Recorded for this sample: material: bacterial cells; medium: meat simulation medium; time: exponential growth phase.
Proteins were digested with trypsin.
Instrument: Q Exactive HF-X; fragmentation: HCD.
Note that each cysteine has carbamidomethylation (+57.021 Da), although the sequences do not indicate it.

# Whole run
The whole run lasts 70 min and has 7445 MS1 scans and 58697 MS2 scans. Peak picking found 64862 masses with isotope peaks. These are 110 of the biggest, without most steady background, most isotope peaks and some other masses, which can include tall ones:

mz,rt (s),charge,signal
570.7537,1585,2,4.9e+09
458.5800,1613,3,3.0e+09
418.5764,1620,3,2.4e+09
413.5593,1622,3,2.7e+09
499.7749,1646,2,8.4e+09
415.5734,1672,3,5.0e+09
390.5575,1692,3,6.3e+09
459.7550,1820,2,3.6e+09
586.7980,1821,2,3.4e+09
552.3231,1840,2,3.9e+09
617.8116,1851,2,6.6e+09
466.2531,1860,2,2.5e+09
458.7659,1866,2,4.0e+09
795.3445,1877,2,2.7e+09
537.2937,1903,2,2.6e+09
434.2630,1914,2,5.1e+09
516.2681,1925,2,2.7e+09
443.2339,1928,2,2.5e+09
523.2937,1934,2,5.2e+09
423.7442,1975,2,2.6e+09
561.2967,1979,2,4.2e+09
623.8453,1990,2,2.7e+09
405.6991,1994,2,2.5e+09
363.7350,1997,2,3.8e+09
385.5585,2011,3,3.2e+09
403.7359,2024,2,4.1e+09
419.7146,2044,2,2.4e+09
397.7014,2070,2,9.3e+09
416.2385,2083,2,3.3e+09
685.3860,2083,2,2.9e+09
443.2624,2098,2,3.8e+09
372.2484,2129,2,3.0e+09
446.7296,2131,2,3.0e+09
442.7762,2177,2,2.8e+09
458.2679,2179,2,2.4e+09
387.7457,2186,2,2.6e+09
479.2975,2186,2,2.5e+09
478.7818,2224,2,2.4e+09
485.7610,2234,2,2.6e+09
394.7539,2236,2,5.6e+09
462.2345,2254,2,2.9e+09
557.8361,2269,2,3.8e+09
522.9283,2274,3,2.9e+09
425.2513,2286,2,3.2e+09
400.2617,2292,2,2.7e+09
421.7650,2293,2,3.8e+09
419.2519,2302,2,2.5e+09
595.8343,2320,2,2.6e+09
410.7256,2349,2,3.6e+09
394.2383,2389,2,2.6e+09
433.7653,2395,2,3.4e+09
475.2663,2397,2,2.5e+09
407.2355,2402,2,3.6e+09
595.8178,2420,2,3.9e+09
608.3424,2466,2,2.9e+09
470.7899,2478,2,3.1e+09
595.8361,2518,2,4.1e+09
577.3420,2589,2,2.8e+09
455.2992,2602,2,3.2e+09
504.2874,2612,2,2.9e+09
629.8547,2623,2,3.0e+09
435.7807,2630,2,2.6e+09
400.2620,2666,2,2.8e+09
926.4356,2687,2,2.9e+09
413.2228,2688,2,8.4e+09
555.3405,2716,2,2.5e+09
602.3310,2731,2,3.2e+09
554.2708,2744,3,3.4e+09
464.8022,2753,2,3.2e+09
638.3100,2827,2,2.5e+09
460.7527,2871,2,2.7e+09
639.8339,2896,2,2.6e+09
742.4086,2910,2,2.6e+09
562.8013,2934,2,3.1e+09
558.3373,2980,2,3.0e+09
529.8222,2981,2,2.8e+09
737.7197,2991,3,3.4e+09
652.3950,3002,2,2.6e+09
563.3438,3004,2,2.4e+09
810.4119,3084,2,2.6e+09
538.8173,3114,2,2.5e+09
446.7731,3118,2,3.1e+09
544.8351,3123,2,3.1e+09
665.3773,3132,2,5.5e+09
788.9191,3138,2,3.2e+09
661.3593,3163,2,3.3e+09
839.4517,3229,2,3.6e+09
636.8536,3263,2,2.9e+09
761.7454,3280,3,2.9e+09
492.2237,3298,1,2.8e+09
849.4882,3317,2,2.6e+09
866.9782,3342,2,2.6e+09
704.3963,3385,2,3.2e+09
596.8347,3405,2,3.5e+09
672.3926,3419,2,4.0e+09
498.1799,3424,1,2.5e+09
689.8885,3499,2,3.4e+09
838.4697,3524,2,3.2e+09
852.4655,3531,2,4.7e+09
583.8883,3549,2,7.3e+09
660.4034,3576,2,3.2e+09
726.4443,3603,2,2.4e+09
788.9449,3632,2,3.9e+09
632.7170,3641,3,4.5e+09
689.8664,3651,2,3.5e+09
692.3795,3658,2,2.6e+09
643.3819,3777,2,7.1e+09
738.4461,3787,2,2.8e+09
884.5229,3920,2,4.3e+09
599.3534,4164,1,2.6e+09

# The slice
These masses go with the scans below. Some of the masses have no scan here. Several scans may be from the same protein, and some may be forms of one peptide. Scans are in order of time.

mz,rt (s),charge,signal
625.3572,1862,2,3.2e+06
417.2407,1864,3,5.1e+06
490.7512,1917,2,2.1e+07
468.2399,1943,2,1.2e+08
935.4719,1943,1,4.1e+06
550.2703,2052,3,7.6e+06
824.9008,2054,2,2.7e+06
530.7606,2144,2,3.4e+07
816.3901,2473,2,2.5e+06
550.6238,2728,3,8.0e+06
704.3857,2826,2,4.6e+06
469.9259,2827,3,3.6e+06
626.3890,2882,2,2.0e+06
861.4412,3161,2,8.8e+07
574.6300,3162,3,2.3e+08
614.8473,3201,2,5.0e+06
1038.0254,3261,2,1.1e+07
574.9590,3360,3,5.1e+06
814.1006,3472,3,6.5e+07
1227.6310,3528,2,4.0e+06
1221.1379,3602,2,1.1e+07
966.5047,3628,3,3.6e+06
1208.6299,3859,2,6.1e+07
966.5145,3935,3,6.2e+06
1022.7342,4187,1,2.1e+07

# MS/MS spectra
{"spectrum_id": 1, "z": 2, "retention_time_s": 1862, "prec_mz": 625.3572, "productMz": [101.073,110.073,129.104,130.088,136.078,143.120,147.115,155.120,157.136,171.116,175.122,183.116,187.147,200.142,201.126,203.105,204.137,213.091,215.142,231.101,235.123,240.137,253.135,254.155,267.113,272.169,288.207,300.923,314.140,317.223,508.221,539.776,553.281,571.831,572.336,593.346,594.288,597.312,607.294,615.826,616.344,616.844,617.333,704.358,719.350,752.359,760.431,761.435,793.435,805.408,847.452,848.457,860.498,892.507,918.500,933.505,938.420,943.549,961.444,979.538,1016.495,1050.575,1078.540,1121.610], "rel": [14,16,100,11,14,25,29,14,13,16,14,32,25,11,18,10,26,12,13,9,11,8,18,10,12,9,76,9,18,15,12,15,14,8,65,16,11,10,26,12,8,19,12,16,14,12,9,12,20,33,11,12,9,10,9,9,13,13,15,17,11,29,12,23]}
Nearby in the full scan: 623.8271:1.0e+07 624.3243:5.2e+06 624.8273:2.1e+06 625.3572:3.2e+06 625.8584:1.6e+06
Ion assignments:
  147.115 y1+
  204.137 y2+
  317.223 y3+
  793.435 y7+
  892.507 y8+
  979.538 y9+
  1050.575 y10+
  1121.610 y11+
  200.142 b2+
  129.104 y1-H2O+
  130.088 y1-NH3+
  183.116 b2-NH3+
  254.155 b3-NH3+
  616.844 parent-NH3++
  101.073 Imm-Q
  136.078 Imm-Y
Ranking:
  KAASVANYQLGK 99%

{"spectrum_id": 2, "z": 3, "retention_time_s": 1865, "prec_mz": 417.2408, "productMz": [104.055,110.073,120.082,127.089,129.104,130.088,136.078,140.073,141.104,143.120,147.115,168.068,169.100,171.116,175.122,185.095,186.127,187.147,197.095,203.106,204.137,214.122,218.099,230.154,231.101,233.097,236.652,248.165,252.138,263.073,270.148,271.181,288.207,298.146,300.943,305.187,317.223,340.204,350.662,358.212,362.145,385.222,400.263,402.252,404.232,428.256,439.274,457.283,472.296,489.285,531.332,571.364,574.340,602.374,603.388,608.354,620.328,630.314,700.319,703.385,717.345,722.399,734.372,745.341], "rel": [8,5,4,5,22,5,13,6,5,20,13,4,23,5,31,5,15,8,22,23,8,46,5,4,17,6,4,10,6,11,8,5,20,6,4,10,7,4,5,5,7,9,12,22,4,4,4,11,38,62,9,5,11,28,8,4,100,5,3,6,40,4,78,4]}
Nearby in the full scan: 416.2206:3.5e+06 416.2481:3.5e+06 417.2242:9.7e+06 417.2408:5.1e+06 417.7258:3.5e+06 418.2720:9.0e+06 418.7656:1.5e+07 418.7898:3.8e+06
Same neutral mass as scan 1, in a different charge state and at about the same time. Recurring here: that scan's y1+, y2+ and y3+.
Ion assignments:
  147.115 y1+
  204.137 y2+
  317.223 y3+
  608.354 y5+
  722.399 y6+
  271.181 b3+
  358.212 b4+
  457.283 b5+
  129.104 y1-H2O+
  130.088 y1-NH3+
  186.127 y2-H2O+
  428.256 y4-NH3+
  127.089 b3-H2O++
  340.204 b4-H2O+
  439.274 b5-H2O+
  136.078 Imm-Y
Ranking:
  KAASVANYQLGK 90%

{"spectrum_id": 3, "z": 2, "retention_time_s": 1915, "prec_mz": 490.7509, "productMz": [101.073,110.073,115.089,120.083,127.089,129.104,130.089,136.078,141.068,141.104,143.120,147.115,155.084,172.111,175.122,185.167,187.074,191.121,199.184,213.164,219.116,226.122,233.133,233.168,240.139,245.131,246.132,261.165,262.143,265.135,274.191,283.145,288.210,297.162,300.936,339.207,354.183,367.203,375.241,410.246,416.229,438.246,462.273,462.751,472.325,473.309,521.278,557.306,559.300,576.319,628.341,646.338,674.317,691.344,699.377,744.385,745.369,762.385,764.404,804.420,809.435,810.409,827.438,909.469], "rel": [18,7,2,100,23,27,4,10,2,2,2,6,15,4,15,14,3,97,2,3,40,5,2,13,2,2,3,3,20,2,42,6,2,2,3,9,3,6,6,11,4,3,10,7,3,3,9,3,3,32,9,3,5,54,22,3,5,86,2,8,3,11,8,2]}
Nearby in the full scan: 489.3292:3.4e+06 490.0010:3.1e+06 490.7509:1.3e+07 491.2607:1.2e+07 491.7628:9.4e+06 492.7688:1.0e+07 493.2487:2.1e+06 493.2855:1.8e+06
Ion assignments:
  175.122 y1+
  288.210 y2+
  375.241 y3+
  462.273 y4+
  576.319 y5+
  691.344 y6+
  762.385 y7+
  219.116 b2+
  674.317 y6-NH3+
  191.121 a2+
  187.074 internal AD
  120.083 Imm-F
Ranking:
  AFADNSSLR 99%

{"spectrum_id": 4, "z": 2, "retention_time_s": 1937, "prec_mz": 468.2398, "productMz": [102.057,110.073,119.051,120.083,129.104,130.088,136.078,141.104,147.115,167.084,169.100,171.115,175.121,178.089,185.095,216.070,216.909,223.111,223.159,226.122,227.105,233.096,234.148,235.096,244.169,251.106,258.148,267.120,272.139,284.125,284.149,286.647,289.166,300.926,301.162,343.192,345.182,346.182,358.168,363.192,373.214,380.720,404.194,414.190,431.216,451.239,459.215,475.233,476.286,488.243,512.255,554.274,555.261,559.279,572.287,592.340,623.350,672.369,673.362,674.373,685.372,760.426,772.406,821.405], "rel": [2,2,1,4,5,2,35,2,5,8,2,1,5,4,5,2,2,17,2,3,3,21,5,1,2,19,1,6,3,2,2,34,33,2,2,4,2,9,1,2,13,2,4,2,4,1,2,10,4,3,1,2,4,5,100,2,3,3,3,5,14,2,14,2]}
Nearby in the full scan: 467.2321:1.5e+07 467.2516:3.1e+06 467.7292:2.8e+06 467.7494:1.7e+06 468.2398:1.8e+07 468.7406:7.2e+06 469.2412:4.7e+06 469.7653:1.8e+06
Ion assignments:
  175.121 y1+
  289.166 y2+
  404.194 y3+
  475.233 y4+
  572.287 y5+
  286.647 y5++
  685.372 y6+
  343.192 y6++
  772.406 y7+
  251.106 b2+
  272.139 y2-NH3+
  554.274 y5-H2O+
  555.261 y5-NH3+
  233.096 b2-H2O+
  346.182 b3-H2O+
  223.111 a2+
  141.104 internal PA-CO
  169.100 internal PA
  136.078 Imm-Y
Ranking:
  YSLPADNR 99%
Apparently also in the isolation window: EMLADPEK, 2+, precursor 466.73. Ions: y1+ 147.115, y3+ 373.214, y4+ 488.243, y5+ 559.279, y6+ 672.369

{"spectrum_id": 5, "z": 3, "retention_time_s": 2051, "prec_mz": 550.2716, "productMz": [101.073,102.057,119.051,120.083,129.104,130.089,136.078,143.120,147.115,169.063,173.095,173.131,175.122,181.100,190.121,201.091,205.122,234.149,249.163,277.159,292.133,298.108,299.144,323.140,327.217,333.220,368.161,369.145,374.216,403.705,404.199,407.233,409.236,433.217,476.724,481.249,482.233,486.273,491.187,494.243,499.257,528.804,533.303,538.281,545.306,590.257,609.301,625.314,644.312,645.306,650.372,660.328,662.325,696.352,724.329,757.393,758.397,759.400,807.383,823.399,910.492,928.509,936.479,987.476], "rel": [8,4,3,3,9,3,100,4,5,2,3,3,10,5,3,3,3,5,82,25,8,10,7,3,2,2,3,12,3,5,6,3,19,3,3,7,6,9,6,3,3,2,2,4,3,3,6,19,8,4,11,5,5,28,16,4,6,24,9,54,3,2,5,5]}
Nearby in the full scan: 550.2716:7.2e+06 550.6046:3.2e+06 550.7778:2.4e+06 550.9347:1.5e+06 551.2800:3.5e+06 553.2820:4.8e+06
Ion assignments:
  175.122 y1+
  409.236 y3+
  205.122 y3++
  538.281 y4+
  625.314 y5+
  696.352 y6+
  987.476 y8+
  494.243 y8++
  499.257 b5+
  662.325 b6+
  403.705 y7-H2O++
  404.199 y7-NH3++
  169.063 b2-NH3+
  298.108 b3-NH3+
  368.161 b4-H2O+
  369.145 b4-NH3+
  481.249 b5-H2O+
  482.233 b5-NH3+
  644.312 b6-H2O+
  807.383 b7-H2O+
  101.073 a1+
  173.095 internal EA-CO
  201.091 internal EA
  292.133 internal YQ
  102.057 Imm-E
  136.078 Imm-Y
Ranking:
  QGEALYYQASEPHR 99%
Apparently also in the isolation window: YIVDM(ox)EVSK, 2+, precursor 550.28. Ions: y1+ 147.115, y2+ 234.149, b2+ 277.159, y3+ 333.220, y5+ 609.301, y6+ 724.329, y7+ 823.399, y8+ 936.479

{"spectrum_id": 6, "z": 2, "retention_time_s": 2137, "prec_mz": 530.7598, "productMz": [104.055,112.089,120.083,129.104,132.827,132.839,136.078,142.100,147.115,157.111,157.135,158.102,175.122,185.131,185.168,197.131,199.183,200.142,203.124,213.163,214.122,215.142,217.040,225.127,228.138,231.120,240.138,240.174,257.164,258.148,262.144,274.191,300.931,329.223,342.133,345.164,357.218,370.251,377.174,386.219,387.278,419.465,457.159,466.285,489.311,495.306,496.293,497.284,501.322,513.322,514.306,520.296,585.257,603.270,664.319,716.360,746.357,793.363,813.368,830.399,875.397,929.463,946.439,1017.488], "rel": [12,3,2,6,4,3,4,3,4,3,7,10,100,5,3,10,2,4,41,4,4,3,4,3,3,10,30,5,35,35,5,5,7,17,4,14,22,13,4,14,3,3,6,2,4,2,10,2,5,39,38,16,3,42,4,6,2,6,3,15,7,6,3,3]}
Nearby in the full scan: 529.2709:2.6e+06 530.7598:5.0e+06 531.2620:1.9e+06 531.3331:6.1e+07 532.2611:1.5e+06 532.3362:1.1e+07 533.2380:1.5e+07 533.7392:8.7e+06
Ion assignments:
  147.115 y1+
  262.144 y2+
  377.174 y3+
  603.270 y5+
  716.360 y6+
  830.399 y7+
  929.463 y8+
  231.120 b2+
  345.164 b3+
  129.104 y1-H2O+
  585.257 y5-H2O+
  813.368 y7-NH3+
  203.124 a2+
  342.133 internal PED
  457.159 internal PEDD
  104.055 Imm-M
Ranking:
  MVNLPEDDK 99%

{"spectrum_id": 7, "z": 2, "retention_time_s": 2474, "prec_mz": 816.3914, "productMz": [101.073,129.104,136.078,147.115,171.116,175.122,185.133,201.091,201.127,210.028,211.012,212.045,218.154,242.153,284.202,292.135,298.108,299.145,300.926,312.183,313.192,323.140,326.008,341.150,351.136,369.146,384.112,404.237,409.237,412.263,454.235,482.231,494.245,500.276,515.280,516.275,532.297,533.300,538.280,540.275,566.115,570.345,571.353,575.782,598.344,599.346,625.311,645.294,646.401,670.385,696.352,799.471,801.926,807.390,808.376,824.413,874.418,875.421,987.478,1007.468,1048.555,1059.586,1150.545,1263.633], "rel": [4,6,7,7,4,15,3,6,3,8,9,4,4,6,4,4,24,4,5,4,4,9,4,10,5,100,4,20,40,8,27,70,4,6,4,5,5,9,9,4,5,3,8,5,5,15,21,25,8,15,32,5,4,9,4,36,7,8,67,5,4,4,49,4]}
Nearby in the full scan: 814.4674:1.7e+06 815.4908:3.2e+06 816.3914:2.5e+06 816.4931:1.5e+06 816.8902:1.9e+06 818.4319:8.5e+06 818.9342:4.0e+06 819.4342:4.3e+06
Relative to scan 5, the neutral mass is about 17.02 Da lighter. Recurring here: scan 5's y1+, y3+, y4+, y5+, y6+, y8+ and y8++. Moved by the same mass: scan 5's b5+ to 482.231, b6+ to 645.294.
Ion assignments:
  175.122 y1+
  312.183 y2+
  409.237 y3+
  538.280 y4+
  625.311 y5+
  696.352 y6+
  824.413 y7+
  987.478 y8+
  494.245 y8++
  1150.545 y9+
  1263.633 y10+
  298.108 b3+
  369.146 b4+
  482.231 b5+
  645.294 b6+
  1007.468 b9+
  807.390 y7-NH3+
  351.136 b4-H2O+
  341.150 a4+
  454.235 a5+
  185.133 internal AL
  201.091 internal EA
  292.135 internal YQ
  101.073 Imm-Q
  136.078 Imm-Y
Ranking:
  (pyro)-QGEALYYQASEPHR 99%

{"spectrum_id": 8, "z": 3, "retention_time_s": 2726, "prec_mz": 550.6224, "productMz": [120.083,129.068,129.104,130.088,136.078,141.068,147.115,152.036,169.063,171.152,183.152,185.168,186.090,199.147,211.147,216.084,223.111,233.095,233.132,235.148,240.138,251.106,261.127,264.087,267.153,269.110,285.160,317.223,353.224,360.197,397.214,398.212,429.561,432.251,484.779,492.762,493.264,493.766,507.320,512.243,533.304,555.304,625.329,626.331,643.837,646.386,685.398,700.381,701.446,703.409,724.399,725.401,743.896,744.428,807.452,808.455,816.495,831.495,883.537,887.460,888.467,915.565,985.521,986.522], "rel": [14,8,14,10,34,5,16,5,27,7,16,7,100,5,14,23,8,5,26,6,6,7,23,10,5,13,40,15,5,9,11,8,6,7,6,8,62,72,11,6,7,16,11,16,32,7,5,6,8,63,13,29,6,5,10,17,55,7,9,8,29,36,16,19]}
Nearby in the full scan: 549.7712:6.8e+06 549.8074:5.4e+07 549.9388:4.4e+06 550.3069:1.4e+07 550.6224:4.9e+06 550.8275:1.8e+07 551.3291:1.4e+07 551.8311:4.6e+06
Compared with scan 4, the neutral mass is about 714.38 Da heavier. Recurring here: that scan's b2+. Shifted by that mass, divided by the ion's charge: that scan's y5++ to 643.837 (y11++ here), y6++ to 700.381 (y12++ here).
Ion assignments:
  147.115 y1+
  643.837 y11++
  429.561 y11+++
  700.381 y12++
  743.896 y13++
  251.106 b2+
  129.104 y1-H2O+
  130.088 y1-NH3+
  986.522 y8-NH3+
  493.766 y8-NH3++
  233.095 b2-H2O+
  223.111 a2+
  397.214 internal LPAD
  120.083 Imm-F
  136.078 Imm-Y
Ranking:
  YSLPADNRFNPLDK 90%

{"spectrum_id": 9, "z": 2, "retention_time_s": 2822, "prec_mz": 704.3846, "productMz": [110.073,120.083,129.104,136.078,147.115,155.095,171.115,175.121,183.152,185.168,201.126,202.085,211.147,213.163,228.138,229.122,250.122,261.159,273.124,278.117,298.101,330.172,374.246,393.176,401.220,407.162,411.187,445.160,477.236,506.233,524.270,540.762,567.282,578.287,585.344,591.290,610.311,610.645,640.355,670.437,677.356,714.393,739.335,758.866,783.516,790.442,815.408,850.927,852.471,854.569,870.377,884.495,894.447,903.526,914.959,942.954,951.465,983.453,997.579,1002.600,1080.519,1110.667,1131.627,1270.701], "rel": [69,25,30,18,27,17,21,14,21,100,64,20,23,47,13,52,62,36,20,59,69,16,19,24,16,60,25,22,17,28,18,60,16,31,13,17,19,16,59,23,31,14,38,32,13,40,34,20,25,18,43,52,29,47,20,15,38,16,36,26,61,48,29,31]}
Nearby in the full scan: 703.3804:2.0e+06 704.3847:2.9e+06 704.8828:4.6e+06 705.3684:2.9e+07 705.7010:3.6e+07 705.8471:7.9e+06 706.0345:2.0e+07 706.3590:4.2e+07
Ion assignments:
  175.121 y1+
  401.220 y3+
  585.344 y5+
  714.393 y6+
  884.495 y8+
  997.579 y9+
  1110.667 y10+
  1270.701 y11+
  298.101 b2+
  411.187 b3+
  524.270 b4+
  393.176 b3-H2O+
  110.073 Imm-H
Ranking:
  HCLIGLEALPER 99%

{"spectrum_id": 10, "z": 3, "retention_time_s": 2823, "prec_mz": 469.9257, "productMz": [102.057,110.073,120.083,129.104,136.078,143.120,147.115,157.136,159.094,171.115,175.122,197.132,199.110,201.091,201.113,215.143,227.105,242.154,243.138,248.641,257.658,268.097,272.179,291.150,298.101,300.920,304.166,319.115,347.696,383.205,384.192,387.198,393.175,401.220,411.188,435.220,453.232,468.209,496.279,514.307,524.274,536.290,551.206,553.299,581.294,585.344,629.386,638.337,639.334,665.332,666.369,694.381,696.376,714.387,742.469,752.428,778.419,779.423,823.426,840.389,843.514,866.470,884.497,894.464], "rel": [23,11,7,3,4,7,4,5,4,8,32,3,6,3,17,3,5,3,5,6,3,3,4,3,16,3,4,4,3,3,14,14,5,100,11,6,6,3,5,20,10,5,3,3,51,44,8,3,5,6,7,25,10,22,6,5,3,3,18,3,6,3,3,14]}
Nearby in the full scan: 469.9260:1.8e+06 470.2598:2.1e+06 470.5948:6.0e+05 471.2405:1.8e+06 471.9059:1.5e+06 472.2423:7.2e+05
The same neutral mass as scan 9, in a different charge state and at about the same time. Recurring here: that scan's b2+, b3+, b4+, y1+, y3+, y5+, y6+ and y8+.
Ion assignments:
  175.122 y1+
  304.166 y2+
  401.220 y3+
  201.113 y3++
  514.307 y4+
  257.658 y4++
  585.344 y5+
  714.387 y6+
  884.497 y8+
  298.101 b2+
  411.188 b3+
  524.274 b4+
  581.294 b5+
  291.150 b5++
  694.381 b6+
  347.696 b6++
  823.426 b7+
  894.464 b8+
  384.192 y3-NH3+
  696.376 y6-H2O+
  393.175 b3-H2O+
  496.279 a4+
  553.299 a5+
  866.470 a8+
  143.120 internal IG-CO
  171.115 internal IG
  199.110 internal PE-CO
  201.091 internal EA
  215.143 internal LE-CO
  227.105 internal PE
  243.138 internal LE
  102.057 Imm-E
  110.073 Imm-H
Ranking:
  HCLIGLEALPER 99%

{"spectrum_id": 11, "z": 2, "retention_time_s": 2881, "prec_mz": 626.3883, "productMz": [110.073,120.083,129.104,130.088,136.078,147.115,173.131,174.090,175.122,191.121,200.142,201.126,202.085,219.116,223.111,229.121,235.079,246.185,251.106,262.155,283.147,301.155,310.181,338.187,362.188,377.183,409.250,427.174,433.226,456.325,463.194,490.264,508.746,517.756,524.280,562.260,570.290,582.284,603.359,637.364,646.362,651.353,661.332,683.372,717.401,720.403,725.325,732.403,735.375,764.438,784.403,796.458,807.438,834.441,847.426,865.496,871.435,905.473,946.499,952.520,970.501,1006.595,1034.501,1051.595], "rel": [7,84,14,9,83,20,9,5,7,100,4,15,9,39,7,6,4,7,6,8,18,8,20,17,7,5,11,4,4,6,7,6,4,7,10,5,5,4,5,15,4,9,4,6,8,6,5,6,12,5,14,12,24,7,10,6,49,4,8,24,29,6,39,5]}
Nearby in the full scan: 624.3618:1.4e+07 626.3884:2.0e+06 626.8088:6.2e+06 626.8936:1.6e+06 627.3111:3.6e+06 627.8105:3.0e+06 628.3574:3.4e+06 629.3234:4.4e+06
Ion assignments:
  147.115 y1+
  246.185 y2+
  456.325 y4+
  362.188 b3+
  433.226 b4+
  570.290 b5+
  683.372 b6+
  796.458 b7+
  1006.595 b9+
  129.104 y1-H2O+
  130.088 y1-NH3+
  110.073 Imm-H
Ranking:
  (pyro)-QIHAHLLPIVK 90%
Apparently also in the isolation window: AFYSM(ox)LDVYK, 2+, precursor 626.81. Ions: b2+ 219.116, y2+ 310.181, y3+ 409.250, y4+ 524.280, y5+ 637.364, y6+ 784.403, y7+ 871.435, y8+ 1034.501

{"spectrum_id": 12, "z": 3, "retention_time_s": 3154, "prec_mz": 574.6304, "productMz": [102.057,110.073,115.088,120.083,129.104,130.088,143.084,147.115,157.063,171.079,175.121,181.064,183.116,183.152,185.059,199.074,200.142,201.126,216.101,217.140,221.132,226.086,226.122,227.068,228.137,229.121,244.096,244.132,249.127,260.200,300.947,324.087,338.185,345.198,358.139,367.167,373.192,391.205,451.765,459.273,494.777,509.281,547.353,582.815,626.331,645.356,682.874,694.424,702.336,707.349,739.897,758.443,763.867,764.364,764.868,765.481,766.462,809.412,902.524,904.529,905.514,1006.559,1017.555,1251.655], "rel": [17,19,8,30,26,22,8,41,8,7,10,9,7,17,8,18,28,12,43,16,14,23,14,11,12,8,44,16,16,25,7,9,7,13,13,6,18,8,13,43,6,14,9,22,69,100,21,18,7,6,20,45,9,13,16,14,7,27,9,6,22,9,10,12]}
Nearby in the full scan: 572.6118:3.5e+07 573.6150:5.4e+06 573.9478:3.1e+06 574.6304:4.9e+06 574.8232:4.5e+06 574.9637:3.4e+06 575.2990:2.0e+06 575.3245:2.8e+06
Ion assignments:
  147.115 y1+
  260.200 y2+
  547.353 y5+
  694.424 y6+
  902.524 y8+
  451.765 y8++
  1017.555 y9+
  509.281 y9++
  582.815 y10++
  1251.655 y11+
  626.331 y11++
  682.874 y12++
  739.897 y13++
  244.096 b2+
  358.139 b3+
  129.104 y1-H2O+
  130.088 y1-NH3+
  226.086 b2-H2O+
  227.068 b2-NH3+
  216.101 a2+
  183.116 internal IS-H2O
  200.142 internal NI-CO
  201.126 internal IS
  221.132 internal FT-CO
  228.137 internal NI
  249.127 internal FT
  102.057 Imm-E
  110.073 Imm-H
  120.083 Imm-F
Ranking:
  NENISFDHAFTSVLK 99%
Apparently also in the isolation window: AATFIWGAGVR, 2+, precursor 574.82. Ions: b2+ 143.084, y1+ 175.121, b3+ 244.132, b4+ 391.205, y5+ 459.273, y6+ 645.356, y7+ 758.443, y8+ 905.514, y9+ 1006.559

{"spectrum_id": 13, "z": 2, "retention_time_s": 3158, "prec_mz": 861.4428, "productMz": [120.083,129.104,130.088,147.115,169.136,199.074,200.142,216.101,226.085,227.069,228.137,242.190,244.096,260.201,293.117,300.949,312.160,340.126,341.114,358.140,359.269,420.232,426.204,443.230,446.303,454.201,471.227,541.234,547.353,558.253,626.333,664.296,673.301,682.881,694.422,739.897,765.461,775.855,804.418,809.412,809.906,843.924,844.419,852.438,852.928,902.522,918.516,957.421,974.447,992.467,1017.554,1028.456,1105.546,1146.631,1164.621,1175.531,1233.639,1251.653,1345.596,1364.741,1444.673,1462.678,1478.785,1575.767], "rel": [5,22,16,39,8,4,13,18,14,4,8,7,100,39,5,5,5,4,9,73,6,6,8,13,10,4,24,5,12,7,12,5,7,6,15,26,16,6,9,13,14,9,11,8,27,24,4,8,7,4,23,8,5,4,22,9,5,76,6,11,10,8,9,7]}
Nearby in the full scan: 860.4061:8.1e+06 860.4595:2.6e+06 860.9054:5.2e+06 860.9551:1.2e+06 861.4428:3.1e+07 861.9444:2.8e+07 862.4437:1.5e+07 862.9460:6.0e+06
The same neutral mass as scan 12, in a different charge state and at about the same time. Recurring here: scan 12's y5+, y6+, y8+, y9+, y11+, y11++, y12++ and y13++.
Ion assignments:
  147.115 y1+
  260.201 y2+
  359.269 y3+
  446.303 y4+
  547.353 y5+
  694.422 y6+
  765.461 y7+
  902.522 y8+
  1017.554 y9+
  1164.621 y10+
  1251.653 y11+
  626.333 y11++
  1364.741 y12+
  682.881 y12++
  1478.785 y13+
  739.897 y13++
  804.418 y14++
  244.096 b2+
  358.140 b3+
  471.227 b4+
  957.421 b8+
  1028.456 b9+
  1175.531 b10+
  1462.678 b13+
  1575.767 b14+
  129.104 y1-H2O+
  130.088 y1-NH3+
  242.190 y2-H2O+
  1233.639 y11-H2O+
  226.085 b2-H2O+
  227.069 b2-NH3+
  341.114 b3-NH3+
  454.201 b4-NH3+
  541.234 b5-NH3+
  1345.596 b12-H2O+
  673.301 b12-H2O++
  1444.673 b13-H2O+
  216.101 a2+
  443.230 a4+
  852.438 parent-H2O++
  852.928 parent-NH3++
  200.142 internal NI-CO
  228.137 internal NI
  120.083 Imm-F
Ranking:
  NENISFDHAFTSVLK 99%

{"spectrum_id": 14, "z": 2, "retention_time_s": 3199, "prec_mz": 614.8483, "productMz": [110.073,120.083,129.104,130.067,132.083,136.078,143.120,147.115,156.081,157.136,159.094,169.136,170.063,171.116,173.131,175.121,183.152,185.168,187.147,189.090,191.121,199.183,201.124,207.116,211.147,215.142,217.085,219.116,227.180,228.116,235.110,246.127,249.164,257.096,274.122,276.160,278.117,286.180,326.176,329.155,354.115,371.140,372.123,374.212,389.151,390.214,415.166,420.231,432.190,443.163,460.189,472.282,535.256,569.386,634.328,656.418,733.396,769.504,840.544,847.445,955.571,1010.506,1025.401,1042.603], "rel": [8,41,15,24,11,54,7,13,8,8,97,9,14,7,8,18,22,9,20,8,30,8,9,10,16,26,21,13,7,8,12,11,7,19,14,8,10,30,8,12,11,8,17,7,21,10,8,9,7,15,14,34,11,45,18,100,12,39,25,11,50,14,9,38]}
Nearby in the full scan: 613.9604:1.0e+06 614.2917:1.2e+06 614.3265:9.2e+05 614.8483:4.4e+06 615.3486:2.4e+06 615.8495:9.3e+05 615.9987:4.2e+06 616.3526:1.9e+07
Ion assignments:
  175.121 y1+
  569.386 y5+
  656.418 y6+
  769.504 y7+
  840.544 y8+
  955.571 y9+
  1042.603 y10+
  274.122 b2+
  389.151 b3+
  460.189 b4+
  371.140 b3-H2O+
  246.127 a2+
  432.190 a4+
  159.094 Imm-W
Ranking:
  WSDAISPALLR 99%

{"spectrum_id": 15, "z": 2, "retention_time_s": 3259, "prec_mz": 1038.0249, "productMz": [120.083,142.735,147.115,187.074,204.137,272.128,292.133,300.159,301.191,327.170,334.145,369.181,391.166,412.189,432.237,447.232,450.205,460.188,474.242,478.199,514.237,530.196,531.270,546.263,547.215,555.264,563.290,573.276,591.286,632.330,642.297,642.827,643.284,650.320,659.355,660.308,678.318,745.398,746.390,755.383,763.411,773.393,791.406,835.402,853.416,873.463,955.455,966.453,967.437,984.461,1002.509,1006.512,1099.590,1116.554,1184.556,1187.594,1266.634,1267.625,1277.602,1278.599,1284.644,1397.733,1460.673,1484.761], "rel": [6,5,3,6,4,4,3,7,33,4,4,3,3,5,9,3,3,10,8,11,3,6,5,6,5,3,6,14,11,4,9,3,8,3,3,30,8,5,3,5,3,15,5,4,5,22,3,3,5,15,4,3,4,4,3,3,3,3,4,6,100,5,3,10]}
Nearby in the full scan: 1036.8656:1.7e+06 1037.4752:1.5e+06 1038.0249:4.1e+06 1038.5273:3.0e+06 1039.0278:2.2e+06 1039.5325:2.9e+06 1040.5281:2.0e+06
Ion assignments:
  147.115 y1+
  204.137 y2+
  301.191 y3+
  432.237 y4+
  873.463 y9+
  1002.509 y10+
  1116.554 y11+
  1187.594 y12+
  1284.644 y13+
  642.827 y13++
  1397.733 y14+
  1484.761 y15+
  292.133 b3+
  478.199 b5+
  591.286 b6+
  678.318 b7+
  791.406 b8+
  1266.634 y13-H2O+
  1267.625 y13-NH3+
  460.188 b5-H2O+
  573.276 b6-H2O+
  660.308 b7-H2O+
  773.393 b8-H2O+
  450.205 a5+
  563.290 a6+
  650.320 a7+
  763.411 a8+
  187.074 internal GE
  300.159 internal GEL
  334.145 internal FGE
  391.166 internal GFGE
  412.189 internal PANE
  447.232 internal FGEL
  120.083 Imm-F
Ranking:
  SGFGELSIPANEPGSSIMPGK 99%

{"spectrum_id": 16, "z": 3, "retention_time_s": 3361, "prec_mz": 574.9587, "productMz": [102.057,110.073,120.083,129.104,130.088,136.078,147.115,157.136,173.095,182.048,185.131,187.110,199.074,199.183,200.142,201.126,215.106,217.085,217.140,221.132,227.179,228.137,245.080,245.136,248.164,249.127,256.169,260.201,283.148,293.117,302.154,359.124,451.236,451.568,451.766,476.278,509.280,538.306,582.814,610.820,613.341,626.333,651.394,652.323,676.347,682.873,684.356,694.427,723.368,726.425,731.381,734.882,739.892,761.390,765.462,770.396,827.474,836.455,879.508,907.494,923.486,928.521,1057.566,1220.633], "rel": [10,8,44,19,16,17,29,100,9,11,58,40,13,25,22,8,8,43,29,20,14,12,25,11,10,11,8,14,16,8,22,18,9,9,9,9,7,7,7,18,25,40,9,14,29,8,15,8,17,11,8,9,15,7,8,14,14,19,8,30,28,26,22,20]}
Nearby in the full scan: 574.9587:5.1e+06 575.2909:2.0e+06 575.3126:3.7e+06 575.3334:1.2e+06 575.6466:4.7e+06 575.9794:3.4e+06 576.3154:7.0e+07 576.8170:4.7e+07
Relative to scan 13, this peptide measures about 0.98 Da heavier. Shared peaks include scan 13's y1+, y2+, y6+, y7+, y11++, y12++ and y13++. Shifted by that mass: scan 13's b2+ to 245.080, b3+ to 359.124.
Ion assignments:
  147.115 y1+
  260.201 y2+
  694.427 y6+
  765.462 y7+
  451.766 y8++
  509.280 y9++
  582.814 y10++
  626.333 y11++
  682.873 y12++
  739.892 y13++
  245.080 b2+
  359.124 b3+
  129.104 y1-H2O+
  130.088 y1-NH3+
  731.381 y13-NH3++
  217.085 a2+
  102.057 Imm-E
  110.073 Imm-H
  120.083 Imm-F
Ranking:
  N(deam)ENISFDHAFTSVLK 98%

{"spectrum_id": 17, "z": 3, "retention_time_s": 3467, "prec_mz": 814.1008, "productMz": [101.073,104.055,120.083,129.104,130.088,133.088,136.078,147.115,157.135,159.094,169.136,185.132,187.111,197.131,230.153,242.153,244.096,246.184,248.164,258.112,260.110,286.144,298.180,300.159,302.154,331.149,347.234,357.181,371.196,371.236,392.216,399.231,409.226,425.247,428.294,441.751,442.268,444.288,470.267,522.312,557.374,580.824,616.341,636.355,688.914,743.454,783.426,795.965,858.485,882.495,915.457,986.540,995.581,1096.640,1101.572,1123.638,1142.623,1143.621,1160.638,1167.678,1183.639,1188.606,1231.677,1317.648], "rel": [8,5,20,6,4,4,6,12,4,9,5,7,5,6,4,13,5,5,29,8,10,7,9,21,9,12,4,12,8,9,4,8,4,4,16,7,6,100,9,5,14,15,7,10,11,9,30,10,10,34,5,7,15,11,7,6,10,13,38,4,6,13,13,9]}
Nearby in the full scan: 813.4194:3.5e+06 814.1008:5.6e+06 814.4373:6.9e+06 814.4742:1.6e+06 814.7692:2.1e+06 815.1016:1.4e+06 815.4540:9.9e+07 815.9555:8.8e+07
Ion assignments:
  147.115 y1+
  248.164 y2+
  347.234 y3+
  444.288 y4+
  557.374 y5+
  743.454 y6+
  858.485 y7+
  986.540 y8+
  1101.572 y9+
  1188.606 y10+
  1317.648 y11+
  409.226 b4+
  522.312 b5+
  636.355 b6+
  783.426 b7+
  392.216 b7++
  882.495 b8+
  441.751 b8++
  995.581 b9+
  1123.638 b10+
  129.104 y1-H2O+
  130.088 y1-NH3+
  230.153 y2-H2O+
  169.136 internal PV-CO
  197.131 internal PV
  242.153 internal LQ
  244.096 internal DQ
  258.112 internal QE
  298.180 internal PVT
  371.196 internal LQE
  470.267 internal VLQE
  101.073 Imm-Q
  120.083 Imm-F
  159.094 Imm-W
Ranking:
  AVHTLNFVLQESDQDWLPVTK 99%

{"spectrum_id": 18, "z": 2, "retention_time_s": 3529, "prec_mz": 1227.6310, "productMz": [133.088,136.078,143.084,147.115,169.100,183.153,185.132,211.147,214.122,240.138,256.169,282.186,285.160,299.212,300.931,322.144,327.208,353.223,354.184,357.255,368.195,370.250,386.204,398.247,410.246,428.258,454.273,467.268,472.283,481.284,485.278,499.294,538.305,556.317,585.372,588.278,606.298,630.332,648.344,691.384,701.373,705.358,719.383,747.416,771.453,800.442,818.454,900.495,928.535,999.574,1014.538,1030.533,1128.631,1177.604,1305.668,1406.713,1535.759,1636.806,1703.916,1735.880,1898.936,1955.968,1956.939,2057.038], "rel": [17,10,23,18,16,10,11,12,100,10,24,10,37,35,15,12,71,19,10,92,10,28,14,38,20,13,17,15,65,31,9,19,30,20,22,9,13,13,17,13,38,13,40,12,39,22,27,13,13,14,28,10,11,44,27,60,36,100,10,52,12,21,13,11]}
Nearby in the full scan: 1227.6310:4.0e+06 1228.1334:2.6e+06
Ion assignments:
  147.115 y1+
  357.255 y3+
  472.283 y4+
  585.372 y5+
  771.453 y6+
  900.495 y7+
  1014.538 y8+
  1177.604 y9+
  1305.668 y10+
  1406.713 y11+
  1535.759 y12+
  1636.806 y13+
  1735.880 y14+
  1898.936 y15+
  1955.968 y16+
  143.084 b2+
  214.122 b3+
  327.208 b4+
  398.247 b5+
  499.294 b6+
  556.317 b7+
  719.383 b8+
  818.454 b9+
  454.273 y4-H2O+
  481.284 b6-H2O+
  538.305 b7-H2O+
  701.373 b8-H2O+
  800.442 b9-H2O+
  1030.533 b11-H2O+
  299.212 a4+
  370.250 a5+
  691.384 a8+
  183.153 internal PL-CO
  185.132 internal AL
  211.147 internal PL
  256.169 internal AAL
  322.144 internal TGY
  136.078 Imm-Y
Ranking:
  AAALATGYVTETQYNEWIDPLK 99%

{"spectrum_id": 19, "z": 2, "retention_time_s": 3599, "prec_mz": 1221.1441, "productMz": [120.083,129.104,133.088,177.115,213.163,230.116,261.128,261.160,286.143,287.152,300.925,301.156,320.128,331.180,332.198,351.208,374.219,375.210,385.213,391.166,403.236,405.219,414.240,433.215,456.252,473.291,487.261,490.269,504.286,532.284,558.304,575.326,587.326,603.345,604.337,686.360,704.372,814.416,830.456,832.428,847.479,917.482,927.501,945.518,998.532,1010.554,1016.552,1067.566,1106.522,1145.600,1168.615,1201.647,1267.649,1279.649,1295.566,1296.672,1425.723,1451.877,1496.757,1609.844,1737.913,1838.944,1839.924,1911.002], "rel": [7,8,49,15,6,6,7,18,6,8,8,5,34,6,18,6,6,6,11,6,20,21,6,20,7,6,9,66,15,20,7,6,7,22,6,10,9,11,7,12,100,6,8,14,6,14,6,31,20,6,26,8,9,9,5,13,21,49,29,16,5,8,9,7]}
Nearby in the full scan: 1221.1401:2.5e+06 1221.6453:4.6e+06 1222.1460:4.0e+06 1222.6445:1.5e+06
Ion assignments:
  261.160 y2+
  332.198 y3+
  403.236 y4+
  490.269 y5+
  847.479 y8+
  1067.566 y10+
  1168.615 y11+
  1296.672 y12+
  1425.723 y13+
  1496.757 y14+
  1609.844 y15+
  1737.913 y16+
  1838.944 y17+
  320.128 b3+
  433.215 b4+
  532.284 b5+
  704.372 b7+
  832.428 b8+
  945.518 b9+
  1016.552 b10+
  1145.600 b11+
  129.104 y1-H2O+
  830.456 y8-NH3+
  1279.649 y12-NH3+
  686.360 b7-H2O+
  814.416 b8-H2O+
  927.501 b9-H2O+
  405.219 a4+
  504.286 a5+
  213.163 internal LV
  230.116 internal TQ
  261.128 internal YP
  286.143 internal GDL
  301.156 internal ATQ
  385.213 internal GDLV
  414.240 internal ATQL
  587.326 internal PFISAA
  120.083 Imm-F
Ranking:
  FGDLVATQLAEQTGYPFISAANK 99%

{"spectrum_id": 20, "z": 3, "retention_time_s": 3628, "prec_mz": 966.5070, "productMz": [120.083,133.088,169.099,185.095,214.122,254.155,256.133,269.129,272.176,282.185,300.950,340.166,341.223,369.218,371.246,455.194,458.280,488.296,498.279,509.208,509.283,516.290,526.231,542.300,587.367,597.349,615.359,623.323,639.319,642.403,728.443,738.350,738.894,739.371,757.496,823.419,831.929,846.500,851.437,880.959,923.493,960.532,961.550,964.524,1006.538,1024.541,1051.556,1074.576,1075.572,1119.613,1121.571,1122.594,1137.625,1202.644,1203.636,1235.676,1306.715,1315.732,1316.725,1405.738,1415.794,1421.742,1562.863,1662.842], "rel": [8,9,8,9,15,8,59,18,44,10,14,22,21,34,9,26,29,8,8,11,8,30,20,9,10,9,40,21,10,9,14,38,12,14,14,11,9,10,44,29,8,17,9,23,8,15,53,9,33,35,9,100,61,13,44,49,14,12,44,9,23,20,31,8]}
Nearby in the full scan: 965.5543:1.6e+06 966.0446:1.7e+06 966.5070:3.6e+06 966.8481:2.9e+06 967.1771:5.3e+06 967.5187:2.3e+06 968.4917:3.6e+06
Ion assignments:
  509.283 y4+
  623.323 y5+
  738.350 y6+
  851.437 y7+
  964.524 y8+
  1051.556 y9+
  1122.594 y10+
  1235.676 y11+
  1306.715 y12+
  1421.742 y13+
  880.959 y17++
  214.122 b2+
  542.300 b5+
  923.493 b8+
  1024.541 b9+
  1137.625 b10+
  1405.738 b13+
  738.894 b14++
  1662.842 b16+
  831.929 b16++
  1006.538 b9-H2O+
  1119.613 b10-H2O+
  823.419 b16-NH3++
  269.129 internal PGN
  340.166 internal PGNA
  369.218 internal TLPG
  455.194 internal PGNAN(deam)
  526.231 internal PGNAN(deam)A
  120.083 Imm-F
Ranking:
  VNNTLIMHTLPGNAN(deam)AIASLIDNSQFK 98%

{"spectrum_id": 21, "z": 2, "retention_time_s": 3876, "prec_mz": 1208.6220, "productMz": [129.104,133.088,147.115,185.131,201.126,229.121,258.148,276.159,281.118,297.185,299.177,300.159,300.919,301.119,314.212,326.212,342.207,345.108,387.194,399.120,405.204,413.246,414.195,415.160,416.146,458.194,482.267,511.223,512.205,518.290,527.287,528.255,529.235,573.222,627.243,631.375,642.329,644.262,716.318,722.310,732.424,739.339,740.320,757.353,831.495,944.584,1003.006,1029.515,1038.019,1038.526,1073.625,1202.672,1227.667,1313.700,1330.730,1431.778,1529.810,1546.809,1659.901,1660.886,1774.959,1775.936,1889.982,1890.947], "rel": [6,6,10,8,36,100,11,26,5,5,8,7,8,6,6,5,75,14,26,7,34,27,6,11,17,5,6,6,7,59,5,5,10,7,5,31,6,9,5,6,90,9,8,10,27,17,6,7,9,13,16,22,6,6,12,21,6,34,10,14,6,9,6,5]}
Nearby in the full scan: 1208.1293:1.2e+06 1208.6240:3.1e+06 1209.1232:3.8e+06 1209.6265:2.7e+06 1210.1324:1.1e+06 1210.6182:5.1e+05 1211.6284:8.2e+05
Ion assignments:
  147.115 y1+
  276.159 y2+
  405.204 y3+
  518.290 y4+
  631.375 y5+
  732.424 y6+
  831.495 y7+
  944.584 y8+
  1073.625 y9+
  1202.672 y10+
  1330.730 y11+
  1431.778 y12+
  1546.809 y13+
  1659.901 y14+
  1038.019 y18++
  229.121 b2+
  342.207 b3+
  413.246 b4+
  527.287 b5+
  757.353 b7+
  129.104 y1-H2O+
  258.148 y2-H2O+
  387.194 y3-H2O+
  1313.700 y11-NH3+
  1029.515 y18-NH3++
  739.339 b7-H2O+
  740.320 b7-NH3+
  201.126 a2+
  314.212 a3+
  185.131 internal IA
  299.177 internal IAN
  301.119 internal ANN(deam)
  345.108 internal NN(deam)D
  416.146 internal ANN(deam)D
  458.194 internal NN(deam)DI
  1038.526 y18++ isotope
Ranking:
  DLIANN(deam)DIDTQEELVTLLEEK 85%
  DLIAN(deam)NDIDTQEELVTLLEEK 15%
These differ only in where the modification sits.

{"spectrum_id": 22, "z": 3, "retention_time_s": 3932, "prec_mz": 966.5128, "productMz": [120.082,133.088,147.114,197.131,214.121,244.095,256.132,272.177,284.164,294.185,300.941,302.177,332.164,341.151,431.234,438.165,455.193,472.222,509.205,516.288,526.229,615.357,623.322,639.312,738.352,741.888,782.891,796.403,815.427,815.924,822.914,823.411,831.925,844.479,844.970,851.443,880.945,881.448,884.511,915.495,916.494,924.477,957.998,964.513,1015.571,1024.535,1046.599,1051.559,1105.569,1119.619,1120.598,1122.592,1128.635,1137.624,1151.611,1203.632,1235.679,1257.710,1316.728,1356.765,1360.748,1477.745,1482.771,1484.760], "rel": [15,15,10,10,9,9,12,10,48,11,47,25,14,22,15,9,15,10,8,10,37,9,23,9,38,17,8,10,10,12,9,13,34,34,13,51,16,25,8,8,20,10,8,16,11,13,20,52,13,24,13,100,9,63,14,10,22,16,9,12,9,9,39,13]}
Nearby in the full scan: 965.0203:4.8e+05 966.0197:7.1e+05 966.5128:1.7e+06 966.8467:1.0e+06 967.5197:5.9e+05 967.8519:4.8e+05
The same precursor as scan 20, but 5 min later. A modification may sit on another residue here, which would move the fragments between the two sites. Recurring here: scan 20's y5+, y6+, y7+, y8+, y9+, y10+, y11+ and y17++.
Ion assignments:
  147.114 y1+
  294.185 y2+
  623.322 y5+
  738.352 y6+
  851.443 y7+
  964.513 y8+
  1051.559 y9+
  1122.592 y10+
  1235.679 y11+
  880.945 y17++
  214.121 b2+
  1024.535 b9+
  1137.624 b10+
  1477.745 b14+
  796.403 b15++
  831.925 b16++
  1105.569 y10-NH3+
  1119.619 b10-H2O+
  1120.598 b10-NH3+
  822.914 b16-H2O++
  823.411 b16-NH3++
  244.095 internal GN(deam)A
  341.151 internal PGN(deam)A
  455.193 internal PGN(deam)AN
  526.229 internal PGN(deam)ANA
  120.082 Imm-F
  881.448 y17++ isotope
Ranking:
  VNNTLIMHTLPGN(deam)ANAIASLIDNSQFK 75%
  VNNTLIMHTLPGNAN(deam)AIASLIDNSQFK 20%
These differ only in where the modification sits.

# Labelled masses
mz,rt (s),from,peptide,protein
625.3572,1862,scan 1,KAASVANYQLGK,fumC
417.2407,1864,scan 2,KAASVANYQLGK,fumC
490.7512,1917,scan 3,AFADNSSLR,fumC
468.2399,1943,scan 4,YSLPADNR,argR
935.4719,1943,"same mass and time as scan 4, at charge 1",YSLPADNR,argR
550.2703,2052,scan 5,QGEALYYQASEPHR,Putative transcriptional regulatorCro/CI family (A0A1D2LEF7)
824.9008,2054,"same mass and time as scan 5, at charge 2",QGEALYYQASEPHR,Putative transcriptional regulatorCro/CI family (A0A1D2LEF7)
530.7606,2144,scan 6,MVNLPEDDK,fumC
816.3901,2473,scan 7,(pyro)-QGEALYYQASEPHR,Putative transcriptional regulatorCro/CI family (A0A1D2LEF7)
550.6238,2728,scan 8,YSLPADNRFNPLDK,argR
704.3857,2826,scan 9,HCLIGLEALPER,fumC
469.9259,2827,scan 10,HCLIGLEALPER,fumC
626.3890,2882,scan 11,(pyro)-QIHAHLLPIVK,fumC
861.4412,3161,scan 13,NENISFDHAFTSVLK,gpmA
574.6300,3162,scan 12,NENISFDHAFTSVLK,gpmA
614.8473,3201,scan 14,WSDAISPALLR,gpmA
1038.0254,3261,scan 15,SGFGELSIPANEPGSSIMPGK,fumC
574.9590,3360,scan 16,N(deam)ENISFDHAFTSVLK,gpmA
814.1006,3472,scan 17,AVHTLNFVLQESDQDWLPVTK,gpmA
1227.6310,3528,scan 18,AAALATGYVTETQYNEWIDPLK,fumC
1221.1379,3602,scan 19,FGDLVATQLAEQTGYPFISAANK,fumC
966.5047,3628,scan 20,VNNTLIMHTLPGNAN(deam)AIASLIDNSQFK,argR
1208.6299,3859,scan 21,DLIANN(deam)DIDTQEELVTLLEEK (site uncertain),argR
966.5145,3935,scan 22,VNNTLIMHTLPGN(deam)ANAIASLIDNSQFK (site uncertain),argR
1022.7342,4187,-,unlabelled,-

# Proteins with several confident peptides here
- Scans 1, 2, 3, 6, 9, 10, 11, 15, 18 and 19: 8 peptides of Fumarate hydratase class II (fumC, A0A2X0QJE4). These scans cover residues 52-63, 149-159, 236-258, 298-318, 380-391 and 422-461 of its 461 residues.
- Scans 4, 8, 20, 21 and 22: 4 peptides of Arginine repressor (argR, A0A1D2LVQ4). These scans cover residues 12-32, 62-75 and 90-116 of its 149 residues.
- Scans 12, 13, 14, 16 and 17: 3 peptides of 2,3-bisphosphoglycerate-dependent phosphoglycerate mutase (gpmA, A0A1D2LKI9). These scans cover residues 44-58, 60-80 and 162-172 of its 228 residues.